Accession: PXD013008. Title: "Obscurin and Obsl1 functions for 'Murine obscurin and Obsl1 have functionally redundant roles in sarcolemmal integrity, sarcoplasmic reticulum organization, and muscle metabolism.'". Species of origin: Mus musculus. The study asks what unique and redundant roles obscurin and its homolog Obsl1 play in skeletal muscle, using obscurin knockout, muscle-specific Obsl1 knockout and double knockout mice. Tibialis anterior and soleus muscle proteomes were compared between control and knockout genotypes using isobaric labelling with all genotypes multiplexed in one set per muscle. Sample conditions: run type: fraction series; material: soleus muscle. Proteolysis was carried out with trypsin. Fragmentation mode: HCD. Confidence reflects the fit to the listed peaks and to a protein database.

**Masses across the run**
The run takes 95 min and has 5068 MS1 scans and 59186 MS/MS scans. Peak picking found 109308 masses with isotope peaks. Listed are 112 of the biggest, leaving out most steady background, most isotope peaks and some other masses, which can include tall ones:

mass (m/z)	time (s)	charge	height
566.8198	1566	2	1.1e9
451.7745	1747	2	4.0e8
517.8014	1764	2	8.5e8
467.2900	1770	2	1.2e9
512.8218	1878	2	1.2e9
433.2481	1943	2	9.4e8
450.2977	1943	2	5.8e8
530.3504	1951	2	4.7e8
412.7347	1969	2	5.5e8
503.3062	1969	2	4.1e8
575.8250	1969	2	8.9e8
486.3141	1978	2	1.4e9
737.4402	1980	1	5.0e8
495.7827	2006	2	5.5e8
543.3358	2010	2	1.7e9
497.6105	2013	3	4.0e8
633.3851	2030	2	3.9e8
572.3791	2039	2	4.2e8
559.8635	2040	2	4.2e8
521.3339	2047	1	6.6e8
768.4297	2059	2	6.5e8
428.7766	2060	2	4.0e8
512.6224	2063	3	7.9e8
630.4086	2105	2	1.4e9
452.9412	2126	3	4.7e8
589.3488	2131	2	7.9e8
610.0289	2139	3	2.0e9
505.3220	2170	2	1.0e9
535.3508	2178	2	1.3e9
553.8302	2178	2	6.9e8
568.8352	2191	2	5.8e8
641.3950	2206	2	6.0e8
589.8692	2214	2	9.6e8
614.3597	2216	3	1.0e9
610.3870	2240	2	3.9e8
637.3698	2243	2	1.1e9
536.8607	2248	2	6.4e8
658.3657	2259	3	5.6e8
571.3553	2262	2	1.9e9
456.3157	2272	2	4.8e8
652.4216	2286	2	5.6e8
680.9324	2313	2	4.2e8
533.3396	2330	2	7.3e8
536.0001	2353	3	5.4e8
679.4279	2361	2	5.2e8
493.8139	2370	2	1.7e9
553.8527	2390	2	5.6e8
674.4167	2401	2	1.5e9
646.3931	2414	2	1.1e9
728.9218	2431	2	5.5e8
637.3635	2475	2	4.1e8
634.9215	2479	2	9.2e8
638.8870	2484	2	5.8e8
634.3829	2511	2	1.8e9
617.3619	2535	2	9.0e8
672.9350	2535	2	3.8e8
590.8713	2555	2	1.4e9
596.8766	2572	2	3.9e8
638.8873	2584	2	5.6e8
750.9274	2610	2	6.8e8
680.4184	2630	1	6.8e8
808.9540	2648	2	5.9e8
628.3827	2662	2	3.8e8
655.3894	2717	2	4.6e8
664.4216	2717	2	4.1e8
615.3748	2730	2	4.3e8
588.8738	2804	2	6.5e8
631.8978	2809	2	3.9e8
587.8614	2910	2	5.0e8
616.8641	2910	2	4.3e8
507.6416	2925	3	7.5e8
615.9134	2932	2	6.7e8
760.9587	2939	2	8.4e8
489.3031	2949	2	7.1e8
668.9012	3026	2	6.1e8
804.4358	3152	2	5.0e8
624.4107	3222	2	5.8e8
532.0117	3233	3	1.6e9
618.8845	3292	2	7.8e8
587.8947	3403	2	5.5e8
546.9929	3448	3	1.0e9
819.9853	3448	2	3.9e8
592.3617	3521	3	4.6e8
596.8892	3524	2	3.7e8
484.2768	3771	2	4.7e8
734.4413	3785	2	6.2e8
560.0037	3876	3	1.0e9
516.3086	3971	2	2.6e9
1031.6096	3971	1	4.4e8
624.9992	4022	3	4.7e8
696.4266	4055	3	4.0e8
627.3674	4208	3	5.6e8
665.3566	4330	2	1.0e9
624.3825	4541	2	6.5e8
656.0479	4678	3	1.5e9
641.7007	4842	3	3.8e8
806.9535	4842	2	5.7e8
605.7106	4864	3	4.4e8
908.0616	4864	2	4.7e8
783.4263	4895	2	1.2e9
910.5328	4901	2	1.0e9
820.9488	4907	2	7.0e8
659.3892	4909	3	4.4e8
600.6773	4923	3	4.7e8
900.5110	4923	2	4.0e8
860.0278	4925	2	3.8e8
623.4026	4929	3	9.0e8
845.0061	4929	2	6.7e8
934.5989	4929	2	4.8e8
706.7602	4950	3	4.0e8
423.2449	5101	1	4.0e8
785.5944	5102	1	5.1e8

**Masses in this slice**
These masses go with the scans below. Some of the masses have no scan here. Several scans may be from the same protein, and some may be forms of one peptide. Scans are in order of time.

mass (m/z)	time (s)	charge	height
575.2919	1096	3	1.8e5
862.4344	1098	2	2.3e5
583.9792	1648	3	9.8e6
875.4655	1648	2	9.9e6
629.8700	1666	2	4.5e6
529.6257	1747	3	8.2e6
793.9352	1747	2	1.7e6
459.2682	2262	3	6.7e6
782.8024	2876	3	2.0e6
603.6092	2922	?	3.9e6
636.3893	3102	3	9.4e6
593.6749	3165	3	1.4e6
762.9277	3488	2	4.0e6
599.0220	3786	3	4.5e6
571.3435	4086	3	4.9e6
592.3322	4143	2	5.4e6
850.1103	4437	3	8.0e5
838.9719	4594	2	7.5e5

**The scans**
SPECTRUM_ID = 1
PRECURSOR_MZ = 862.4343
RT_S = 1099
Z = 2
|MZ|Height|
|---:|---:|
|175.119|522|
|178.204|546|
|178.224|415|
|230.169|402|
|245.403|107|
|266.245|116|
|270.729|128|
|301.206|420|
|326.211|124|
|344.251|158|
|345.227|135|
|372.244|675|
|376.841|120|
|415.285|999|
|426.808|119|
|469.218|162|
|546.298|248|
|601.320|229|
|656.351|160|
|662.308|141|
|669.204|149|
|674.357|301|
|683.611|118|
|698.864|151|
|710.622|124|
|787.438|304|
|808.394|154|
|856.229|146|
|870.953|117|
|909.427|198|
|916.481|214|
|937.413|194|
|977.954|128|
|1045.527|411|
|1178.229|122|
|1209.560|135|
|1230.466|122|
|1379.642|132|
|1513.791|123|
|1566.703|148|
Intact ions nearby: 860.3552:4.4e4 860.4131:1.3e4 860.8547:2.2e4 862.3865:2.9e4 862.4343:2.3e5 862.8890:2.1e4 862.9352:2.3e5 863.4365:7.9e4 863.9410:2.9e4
Likeliest peptide: (tmt)-AAC(triox)REEIQSNAVR [90%]
Source protein: Xin actin-binding repeat-containing protein 1 (Xirp1, O70373)
Annotation: [(175.12, "y1"), (230.17, "cleaved tag"), (301.21, "b1"), (344.25, "a2"), (345.23, "y3"), (372.24, "b2"), (469.22, "b6²⁺"), (546.30, "y5"), (601.32, "y10²⁺"), (656.35, "y6-H2O"), (662.31, "b4-NH3"), (674.36, "y6"), (787.44, "y7"), (808.39, "b5"), (909.43, "a6"), (916.48, "y8"), (937.41, "b6"), (1045.53, "y9"), (1379.64, "b10")]

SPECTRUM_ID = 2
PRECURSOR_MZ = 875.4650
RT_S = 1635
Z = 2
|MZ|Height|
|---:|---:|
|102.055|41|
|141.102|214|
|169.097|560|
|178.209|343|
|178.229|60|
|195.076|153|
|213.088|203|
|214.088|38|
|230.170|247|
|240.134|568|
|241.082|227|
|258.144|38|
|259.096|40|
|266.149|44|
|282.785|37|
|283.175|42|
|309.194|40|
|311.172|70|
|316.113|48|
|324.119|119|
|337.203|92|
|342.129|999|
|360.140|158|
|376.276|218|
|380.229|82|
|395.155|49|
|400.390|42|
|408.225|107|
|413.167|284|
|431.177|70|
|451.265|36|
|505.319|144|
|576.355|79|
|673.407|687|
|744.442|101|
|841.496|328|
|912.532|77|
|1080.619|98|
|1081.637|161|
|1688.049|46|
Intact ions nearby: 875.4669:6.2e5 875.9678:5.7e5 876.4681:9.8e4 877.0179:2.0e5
Likeliest peptide: (ac)-SETAPAAPAAPAPAEK(tmt) [99%]
Source protein: Histone H1.4 (H1-4, P43274)
Annotation: [(102.06, "a1"), (141.10, "int(AP-CO)"), (169.10, "int(AP)"), (230.17, "cleaved tag"), (240.13, "int(APA)"), (241.08, "b2-H2O"), (259.10, "b2"), (266.15, "int(PAP)"), (311.17, "int(APAA)"), (342.13, "b3-H2O"), (360.14, "b3"), (376.28, "y1"), (408.23, "int(PAAPA)"), (413.17, "b4-H2O"), (431.18, "b4"), (505.32, "y2"), (576.36, "y3"), (673.41, "y4"), (744.44, "y5"), (841.50, "y6"), (912.53, "y7"), (1080.62, "y9")]

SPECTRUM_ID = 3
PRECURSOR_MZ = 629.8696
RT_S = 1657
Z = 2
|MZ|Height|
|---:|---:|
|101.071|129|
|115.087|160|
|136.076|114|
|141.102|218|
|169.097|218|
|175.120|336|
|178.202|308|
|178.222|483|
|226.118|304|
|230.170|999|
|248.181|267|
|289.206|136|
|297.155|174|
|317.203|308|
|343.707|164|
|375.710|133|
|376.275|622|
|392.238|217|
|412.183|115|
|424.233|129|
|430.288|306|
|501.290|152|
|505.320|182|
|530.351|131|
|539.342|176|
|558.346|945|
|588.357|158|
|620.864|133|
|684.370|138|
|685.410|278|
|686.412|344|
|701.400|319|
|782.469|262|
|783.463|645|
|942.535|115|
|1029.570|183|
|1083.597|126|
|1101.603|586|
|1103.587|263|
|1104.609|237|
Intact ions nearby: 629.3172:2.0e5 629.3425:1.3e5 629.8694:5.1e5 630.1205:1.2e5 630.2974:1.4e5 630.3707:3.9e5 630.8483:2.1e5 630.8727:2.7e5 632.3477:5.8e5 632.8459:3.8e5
Likeliest peptide: (tmt)-SLQPQLTSR [98%]
Source protein: Xin actin-binding repeat-containing protein 1 (Xirp1, O70373)
Annotation: [(101.07, "immonium Q"), (175.12, "y1"), (230.17, "cleaved tag"), (289.21, "a1"), (317.20, "b1"), (430.29, "b2"), (530.35, "a3"), (558.35, "b3"), (620.86, "parent-H2O²⁺"), (684.37, "y6-NH3"), (701.40, "y6"), (783.46, "b5"), (942.54, "y8")]

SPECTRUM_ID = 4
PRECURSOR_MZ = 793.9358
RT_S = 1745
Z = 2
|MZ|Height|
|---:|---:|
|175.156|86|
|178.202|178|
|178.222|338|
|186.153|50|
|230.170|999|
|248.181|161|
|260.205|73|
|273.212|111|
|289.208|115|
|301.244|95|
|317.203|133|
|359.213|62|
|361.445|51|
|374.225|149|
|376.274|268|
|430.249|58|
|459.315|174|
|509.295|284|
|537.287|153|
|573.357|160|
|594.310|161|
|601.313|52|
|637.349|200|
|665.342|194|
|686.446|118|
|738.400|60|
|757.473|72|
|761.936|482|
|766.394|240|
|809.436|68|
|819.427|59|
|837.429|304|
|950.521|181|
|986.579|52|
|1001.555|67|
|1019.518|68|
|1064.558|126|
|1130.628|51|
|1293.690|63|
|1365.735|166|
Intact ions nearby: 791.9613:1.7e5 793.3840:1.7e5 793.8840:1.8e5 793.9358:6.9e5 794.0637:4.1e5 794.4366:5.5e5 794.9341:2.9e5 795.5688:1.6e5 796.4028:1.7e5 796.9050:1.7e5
Likeliest peptide: (tmt)-SGYGATALNM(ox)K(tmt) [99%]
Source protein: NAD(P)H oxidoreductase RTN4IP1, mitochondrial (Rtn4ip1, Q924D0)
Annotation: [(230.17, "cleaved tag"), (289.21, "a1"), (317.20, "b1"), (374.23, "b2"), (376.27, "y1"), (459.32, "y2-CH4SO"), (509.30, "a3"), (537.29, "b3"), (573.36, "y3-CH4SO"), (594.31, "b4"), (637.35, "y3"), (665.34, "b5"), (738.40, "a6"), (757.47, "y5-CH4SO"), (761.94, "parent-CH4SO²⁺"), (766.39, "b6"), (809.44, "a7"), (819.43, "b7-H2O"), (837.43, "b7"), (950.52, "b8"), (986.58, "y8-CH4SO"), (1064.56, "b9")]

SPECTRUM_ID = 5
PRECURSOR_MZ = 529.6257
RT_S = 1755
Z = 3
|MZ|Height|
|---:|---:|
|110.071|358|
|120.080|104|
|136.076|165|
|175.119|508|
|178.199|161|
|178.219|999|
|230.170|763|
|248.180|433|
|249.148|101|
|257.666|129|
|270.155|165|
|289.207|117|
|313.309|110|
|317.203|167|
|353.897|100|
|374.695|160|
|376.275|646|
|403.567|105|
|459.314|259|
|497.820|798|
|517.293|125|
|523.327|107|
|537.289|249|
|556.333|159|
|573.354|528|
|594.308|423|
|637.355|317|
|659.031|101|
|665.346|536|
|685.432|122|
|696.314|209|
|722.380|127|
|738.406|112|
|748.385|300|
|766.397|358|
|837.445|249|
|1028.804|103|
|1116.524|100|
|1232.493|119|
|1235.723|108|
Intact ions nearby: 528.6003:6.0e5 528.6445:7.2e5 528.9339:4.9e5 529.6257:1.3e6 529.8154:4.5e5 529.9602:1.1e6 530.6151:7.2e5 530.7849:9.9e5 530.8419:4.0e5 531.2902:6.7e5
The same neutral mass as scan 4, at another charge and at about the same time. The peaks in common include that scan's b1, b3, b4, b5, b6, y1 and y3.
Likeliest peptide: (tmt)-SGYGATALNM(ox)K(tmt) [99%]
Source protein: NAD(P)H oxidoreductase RTN4IP1, mitochondrial (Rtn4ip1, Q924D0)
Annotation: [(136.08, "immonium Y"), (230.17, "cleaved tag"), (289.21, "a1"), (317.20, "b1"), (376.28, "y1"), (459.31, "y2-CH4SO"), (537.29, "b3"), (573.35, "y3-CH4SO"), (594.31, "b4"), (637.36, "y3"), (665.35, "b5"), (748.39, "b6-H2O"), (766.40, "b6")]

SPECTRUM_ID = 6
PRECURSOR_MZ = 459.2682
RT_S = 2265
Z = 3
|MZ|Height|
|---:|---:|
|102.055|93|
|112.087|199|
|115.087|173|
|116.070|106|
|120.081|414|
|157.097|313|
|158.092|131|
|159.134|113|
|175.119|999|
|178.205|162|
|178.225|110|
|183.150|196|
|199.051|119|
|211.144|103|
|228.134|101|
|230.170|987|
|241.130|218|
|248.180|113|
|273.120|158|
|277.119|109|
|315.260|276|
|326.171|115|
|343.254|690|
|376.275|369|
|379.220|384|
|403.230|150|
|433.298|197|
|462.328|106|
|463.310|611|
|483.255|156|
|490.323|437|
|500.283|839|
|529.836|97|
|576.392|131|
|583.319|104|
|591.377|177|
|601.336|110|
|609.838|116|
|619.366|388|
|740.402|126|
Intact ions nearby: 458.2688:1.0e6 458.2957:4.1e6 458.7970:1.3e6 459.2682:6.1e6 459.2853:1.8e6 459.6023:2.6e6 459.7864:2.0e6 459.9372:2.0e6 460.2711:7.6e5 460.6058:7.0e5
Likeliest peptide: (tmt)-LFETRPLDR [99%]
Source protein: Xin actin-binding repeat-containing protein 1 (Xirp1, O70373)
Annotation: [(102.06, "immonium E"), (112.09, "immonium R-NH3"), (120.08, "immonium F"), (158.09, "y1-NH3"), (175.12, "y1"), (183.15, "int(PL-CO)"), (211.14, "int(PL)"), (230.17, "cleaved tag"), (273.12, "y2-NH3"), (277.12, "int(FE)"), (315.26, "a1"), (326.17, "int(PLD)"), (343.25, "b1"), (379.22, "y6²⁺"), (403.23, "y3"), (462.33, "a2"), (483.26, "y4-NH3"), (490.32, "b2"), (500.28, "y4"), (591.38, "a3"), (619.37, "b3"), (740.40, "y6-NH3")]

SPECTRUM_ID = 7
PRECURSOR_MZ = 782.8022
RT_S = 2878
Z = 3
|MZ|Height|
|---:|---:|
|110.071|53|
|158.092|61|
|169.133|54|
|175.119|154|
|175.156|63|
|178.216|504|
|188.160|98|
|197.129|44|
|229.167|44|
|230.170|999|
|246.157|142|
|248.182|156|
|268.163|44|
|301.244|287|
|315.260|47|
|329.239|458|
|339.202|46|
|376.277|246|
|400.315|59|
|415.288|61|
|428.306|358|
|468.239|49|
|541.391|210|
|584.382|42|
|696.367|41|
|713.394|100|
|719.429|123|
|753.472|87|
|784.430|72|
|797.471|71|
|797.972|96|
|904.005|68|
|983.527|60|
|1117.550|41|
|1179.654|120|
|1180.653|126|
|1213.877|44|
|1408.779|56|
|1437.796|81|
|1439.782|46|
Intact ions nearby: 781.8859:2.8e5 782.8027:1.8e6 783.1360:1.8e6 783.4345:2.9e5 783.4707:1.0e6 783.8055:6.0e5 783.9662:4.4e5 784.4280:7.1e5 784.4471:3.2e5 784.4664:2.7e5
Likeliest peptide: (tmt)-VVLPN(deam)GK(tmt)PVAQAPLQEAR [90%]
Source protein: Xin actin-binding repeat-containing protein 1 (Xirp1, O70373)
Annotation: [(158.09, "y1-NH3"), (169.13, "int(PV-CO)"), (175.12, "y1"), (197.13, "int(PV)"), (230.17, "cleaved tag"), (246.16, "y2"), (301.24, "a1"), (329.24, "b1"), (339.20, "int(PLQ)"), (400.32, "a2"), (415.29, "int(GK(tmt))"), (428.31, "b2"), (541.39, "b3"), (584.38, "b7²⁺"), (696.37, "y6-NH3"), (713.39, "y6"), (753.47, "b5"), (784.43, "y7"), (797.47, "y13²⁺"), (797.97, "y13²⁺+i"), (983.53, "y9"), (1179.65, "y11"), (1180.65, "y11+i")]

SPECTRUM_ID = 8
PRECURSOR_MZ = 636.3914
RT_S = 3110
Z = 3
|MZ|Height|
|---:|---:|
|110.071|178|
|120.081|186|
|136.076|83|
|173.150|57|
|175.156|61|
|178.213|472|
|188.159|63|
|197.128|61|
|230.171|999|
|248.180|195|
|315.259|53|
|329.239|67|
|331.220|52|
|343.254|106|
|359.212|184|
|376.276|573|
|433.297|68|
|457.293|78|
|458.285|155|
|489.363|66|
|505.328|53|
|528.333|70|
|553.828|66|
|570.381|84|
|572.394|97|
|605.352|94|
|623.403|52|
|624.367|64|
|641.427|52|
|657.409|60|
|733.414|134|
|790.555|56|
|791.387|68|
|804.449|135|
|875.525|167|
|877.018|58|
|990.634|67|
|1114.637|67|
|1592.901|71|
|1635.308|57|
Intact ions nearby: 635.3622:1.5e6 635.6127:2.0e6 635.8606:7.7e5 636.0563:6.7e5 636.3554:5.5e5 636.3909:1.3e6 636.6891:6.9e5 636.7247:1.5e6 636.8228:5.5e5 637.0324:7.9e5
Likeliest peptide: (tmt)-EVFQALEAGK(tmt)K(tmt) [99%]
Source protein: Xin actin-binding repeat-containing protein 1 (Xirp1, O70373)
Annotation: [(120.08, "immonium F"), (230.17, "cleaved tag"), (331.22, "a1"), (359.21, "b1"), (376.28, "y1"), (458.29, "b2"), (605.35, "b3"), (733.41, "b4"), (790.56, "y3"), (804.45, "b5"), (990.63, "y5")]

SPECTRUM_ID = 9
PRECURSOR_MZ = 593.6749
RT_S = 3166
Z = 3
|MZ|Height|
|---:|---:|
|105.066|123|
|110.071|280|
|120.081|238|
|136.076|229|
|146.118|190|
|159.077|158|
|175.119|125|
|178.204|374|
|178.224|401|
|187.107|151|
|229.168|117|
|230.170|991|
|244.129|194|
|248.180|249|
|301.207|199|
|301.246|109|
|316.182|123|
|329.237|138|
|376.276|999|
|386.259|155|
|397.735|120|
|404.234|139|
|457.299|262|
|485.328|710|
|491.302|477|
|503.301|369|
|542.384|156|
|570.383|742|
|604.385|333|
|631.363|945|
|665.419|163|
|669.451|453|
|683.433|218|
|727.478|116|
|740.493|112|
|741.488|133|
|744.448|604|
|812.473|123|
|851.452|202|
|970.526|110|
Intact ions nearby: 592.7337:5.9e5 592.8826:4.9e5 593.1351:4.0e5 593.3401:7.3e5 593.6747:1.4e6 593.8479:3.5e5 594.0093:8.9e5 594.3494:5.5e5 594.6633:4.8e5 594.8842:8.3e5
Likeliest peptide: (tmt)-SSVQLLASC(cam)IDK(tmt) [99%]
Source protein: Xin actin-binding repeat-containing protein 1 (Xirp1, O70373)
Annotation: [(230.17, "cleaved tag"), (376.28, "y1"), (404.23, "b2"), (491.30, "y2"), (503.30, "b3"), (604.39, "y3"), (631.36, "b4"), (744.45, "b5"), (851.45, "y5")]

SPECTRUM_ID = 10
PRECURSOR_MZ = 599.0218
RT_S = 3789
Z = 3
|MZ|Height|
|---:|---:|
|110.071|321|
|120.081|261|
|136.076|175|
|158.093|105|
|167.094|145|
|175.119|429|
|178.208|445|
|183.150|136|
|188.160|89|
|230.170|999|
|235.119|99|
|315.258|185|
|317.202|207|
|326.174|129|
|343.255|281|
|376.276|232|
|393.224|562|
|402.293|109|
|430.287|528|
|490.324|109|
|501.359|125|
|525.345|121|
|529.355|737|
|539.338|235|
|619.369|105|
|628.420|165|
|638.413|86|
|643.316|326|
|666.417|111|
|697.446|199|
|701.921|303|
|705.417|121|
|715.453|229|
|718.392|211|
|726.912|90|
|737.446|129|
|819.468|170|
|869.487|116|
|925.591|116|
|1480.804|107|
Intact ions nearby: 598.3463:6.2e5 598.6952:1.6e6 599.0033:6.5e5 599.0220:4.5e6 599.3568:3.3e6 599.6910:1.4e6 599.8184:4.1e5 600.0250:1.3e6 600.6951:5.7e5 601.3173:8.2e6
Likeliest peptide: (tmt)-LFETK(tmt)PLDAFR [99%]
Source protein: Xin actin-binding repeat-containing protein 1 (Xirp1, O70373)
Annotation: [(120.08, "immonium F"), (158.09, "y1-NH3"), (175.12, "y1"), (230.17, "cleaved tag"), (315.26, "a1"), (326.17, "int(PLD)"), (343.26, "b1"), (393.22, "y3"), (490.32, "b2"), (539.34, "b5²⁺"), (619.37, "b3"), (701.92, "b8²⁺"), (718.39, "y6"), (726.91, "y10²⁺"), (737.45, "b9²⁺")]

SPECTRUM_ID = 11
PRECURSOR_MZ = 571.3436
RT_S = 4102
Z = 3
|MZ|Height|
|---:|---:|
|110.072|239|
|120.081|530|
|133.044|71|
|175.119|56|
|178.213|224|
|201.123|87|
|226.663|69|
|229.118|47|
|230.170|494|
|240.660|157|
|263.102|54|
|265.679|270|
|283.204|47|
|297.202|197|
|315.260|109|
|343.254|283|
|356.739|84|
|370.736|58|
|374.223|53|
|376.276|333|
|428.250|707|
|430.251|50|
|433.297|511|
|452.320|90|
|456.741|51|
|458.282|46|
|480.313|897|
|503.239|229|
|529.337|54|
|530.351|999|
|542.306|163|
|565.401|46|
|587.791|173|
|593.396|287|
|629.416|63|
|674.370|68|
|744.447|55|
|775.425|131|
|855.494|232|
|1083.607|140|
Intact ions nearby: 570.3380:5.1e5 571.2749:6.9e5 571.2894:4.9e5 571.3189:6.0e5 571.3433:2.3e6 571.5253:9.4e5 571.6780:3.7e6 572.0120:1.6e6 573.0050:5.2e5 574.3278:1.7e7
Likeliest peptide: (tmt)-IHLFDIDVPGK(tmt) [99%]
Source protein: Omega-amidase NIT2 (Nit2, Q9JHW2)
Annotation: [(110.07, "immonium H"), (120.08, "immonium F"), (201.12, "int(DI-CO)"), (229.12, "int(DI)"), (230.17, "cleaved tag"), (240.66, "b2²⁺"), (263.10, "int(FD)"), (265.68, "y3²⁺"), (297.20, "b3²⁺"), (315.26, "a1"), (343.25, "b1"), (370.74, "b4²⁺"), (376.28, "y1"), (428.25, "b5²⁺"), (433.30, "y2"), (452.32, "a2"), (480.31, "b2"), (530.35, "y3"), (542.31, "b7²⁺"), (565.40, "a3"), (593.40, "b3"), (629.42, "y4"), (744.45, "y5"), (855.49, "b5"), (1083.61, "b7")]

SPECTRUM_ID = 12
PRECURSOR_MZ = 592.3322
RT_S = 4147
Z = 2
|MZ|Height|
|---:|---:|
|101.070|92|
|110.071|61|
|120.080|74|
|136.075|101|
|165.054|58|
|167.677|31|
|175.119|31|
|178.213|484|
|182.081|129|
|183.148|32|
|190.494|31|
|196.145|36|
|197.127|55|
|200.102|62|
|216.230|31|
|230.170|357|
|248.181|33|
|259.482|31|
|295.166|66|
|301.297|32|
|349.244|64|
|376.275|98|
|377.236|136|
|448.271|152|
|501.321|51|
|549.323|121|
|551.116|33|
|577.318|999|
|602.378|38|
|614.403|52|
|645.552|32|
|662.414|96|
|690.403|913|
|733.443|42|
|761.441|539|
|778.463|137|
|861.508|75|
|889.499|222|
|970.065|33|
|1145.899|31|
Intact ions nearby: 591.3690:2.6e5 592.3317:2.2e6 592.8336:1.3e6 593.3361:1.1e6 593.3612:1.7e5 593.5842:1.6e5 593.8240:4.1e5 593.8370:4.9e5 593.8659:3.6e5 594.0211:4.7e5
Likeliest peptide: (tmt)-FAELAQIY [99%]
Source protein: Omega-amidase NIT2 (Nit2, Q9JHW2)
Annotation: [(101.07, "immonium Q"), (120.08, "immonium F"), (136.08, "immonium Y"), (182.08, "y1"), (200.10, "int(AQ)"), (230.17, "cleaved tag"), (295.17, "y2"), (349.24, "a1"), (377.24, "b1"), (448.27, "b2"), (549.32, "a3"), (577.32, "b3"), (690.40, "b4"), (733.44, "a5"), (761.44, "b5"), (861.51, "a6"), (889.50, "b6")]

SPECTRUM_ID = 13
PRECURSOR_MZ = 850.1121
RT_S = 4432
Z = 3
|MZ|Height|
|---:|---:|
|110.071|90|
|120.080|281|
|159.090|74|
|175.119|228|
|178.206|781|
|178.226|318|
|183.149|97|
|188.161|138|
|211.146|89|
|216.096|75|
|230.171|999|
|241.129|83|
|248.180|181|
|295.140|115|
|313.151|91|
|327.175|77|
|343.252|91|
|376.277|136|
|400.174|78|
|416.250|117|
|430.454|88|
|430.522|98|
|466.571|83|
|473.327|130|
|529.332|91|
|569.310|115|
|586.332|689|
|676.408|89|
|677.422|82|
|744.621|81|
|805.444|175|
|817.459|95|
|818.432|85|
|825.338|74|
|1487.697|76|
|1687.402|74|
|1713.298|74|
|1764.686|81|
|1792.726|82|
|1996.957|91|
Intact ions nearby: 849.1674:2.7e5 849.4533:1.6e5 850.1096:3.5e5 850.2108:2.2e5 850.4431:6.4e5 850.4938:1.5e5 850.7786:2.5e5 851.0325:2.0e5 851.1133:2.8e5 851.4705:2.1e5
Likeliest peptide: (tmt)-WLFETRPLDAFNQDPSQVR [90%]
Source protein: Xin actin-binding repeat-containing protein 1 (Xirp1, O70373)
Annotation: [(120.08, "immonium F"), (159.09, "immonium W"), (175.12, "y1"), (230.17, "cleaved tag"), (295.14, "int(PSQ-H2O)"), (313.15, "int(PSQ)"), (416.25, "b1"), (529.33, "b2"), (569.31, "y5-NH3"), (586.33, "y5"), (676.41, "b3"), (805.44, "b4")]

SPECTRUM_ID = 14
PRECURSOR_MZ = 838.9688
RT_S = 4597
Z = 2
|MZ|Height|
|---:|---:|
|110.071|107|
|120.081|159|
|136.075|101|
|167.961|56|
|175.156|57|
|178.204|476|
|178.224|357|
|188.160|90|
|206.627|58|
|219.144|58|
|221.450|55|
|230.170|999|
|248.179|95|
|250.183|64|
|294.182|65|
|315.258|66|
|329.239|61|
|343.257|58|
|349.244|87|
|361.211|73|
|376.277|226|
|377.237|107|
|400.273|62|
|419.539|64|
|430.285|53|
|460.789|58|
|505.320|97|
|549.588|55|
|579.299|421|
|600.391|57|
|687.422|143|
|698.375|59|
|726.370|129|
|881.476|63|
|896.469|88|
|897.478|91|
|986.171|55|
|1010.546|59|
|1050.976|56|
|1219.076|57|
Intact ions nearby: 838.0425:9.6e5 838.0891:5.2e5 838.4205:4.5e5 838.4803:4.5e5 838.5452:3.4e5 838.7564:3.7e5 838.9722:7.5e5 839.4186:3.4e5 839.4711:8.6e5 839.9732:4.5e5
Likeliest peptide: (tmt)-FSDFLGLYEK(tmt) [85%]
Source protein: Sorting nexin-1 (Snx1, Q9WV80)
Annotation: [(120.08, "immonium F"), (136.08, "immonium Y"), (230.17, "cleaved tag"), (349.24, "a1"), (376.28, "y1"), (377.24, "b1"), (505.32, "y2"), (579.30, "b3"), (698.38, "a4"), (726.37, "b4"), (896.47, "b6"), (897.48, "b6+i")]

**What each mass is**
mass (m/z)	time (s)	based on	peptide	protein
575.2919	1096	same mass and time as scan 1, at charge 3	(tmt)-AAC(triox)REEIQSNAVR	Xirp1
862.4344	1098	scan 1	(tmt)-AAC(triox)REEIQSNAVR	Xirp1
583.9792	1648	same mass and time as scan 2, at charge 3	(ac)-SETAPAAPAAPAPAEK(tmt)	H1-4
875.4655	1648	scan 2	(ac)-SETAPAAPAAPAPAEK(tmt)	H1-4
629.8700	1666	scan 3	(tmt)-SLQPQLTSR	Xirp1
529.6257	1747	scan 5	(tmt)-SGYGATALNM(ox)K(tmt)	Rtn4ip1
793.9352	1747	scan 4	(tmt)-SGYGATALNM(ox)K(tmt)	Rtn4ip1
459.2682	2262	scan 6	(tmt)-LFETRPLDR	Xirp1
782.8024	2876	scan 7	(tmt)-VVLPN(deam)GK(tmt)PVAQAPLQEAR	Xirp1
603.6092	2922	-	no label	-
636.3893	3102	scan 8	(tmt)-EVFQALEAGK(tmt)K(tmt)	Xirp1
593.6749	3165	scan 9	(tmt)-SSVQLLASC(cam)IDK(tmt)	Xirp1
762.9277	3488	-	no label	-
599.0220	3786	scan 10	(tmt)-LFETK(tmt)PLDAFR	Xirp1
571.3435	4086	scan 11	(tmt)-IHLFDIDVPGK(tmt)	Nit2
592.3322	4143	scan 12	(tmt)-FAELAQIY	Nit2
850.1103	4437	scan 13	(tmt)-WLFETRPLDAFNQDPSQVR	Xirp1
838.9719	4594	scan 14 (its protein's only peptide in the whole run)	(tmt)-FSDFLGLYEK(tmt)	Snx1 (rests on one peptide)

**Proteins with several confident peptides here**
- Scans 1, 3, 6, 7, 8, 9, 10 and 13: 8 peptides of Xin actin-binding repeat-containing protein 1 (Xirp1, O70373). These scans cover residues 194-202, 255-267, 271-289, 384-394, 702-712, 915-923, 928-939 and 1007-1024 of its 1129 residues.
- Scans 11 and 12: 2 peptides of Omega-amidase NIT2 (Nit2, Q9JHW2). These scans cover residues 113-123 and 158-165 of its 276 residues.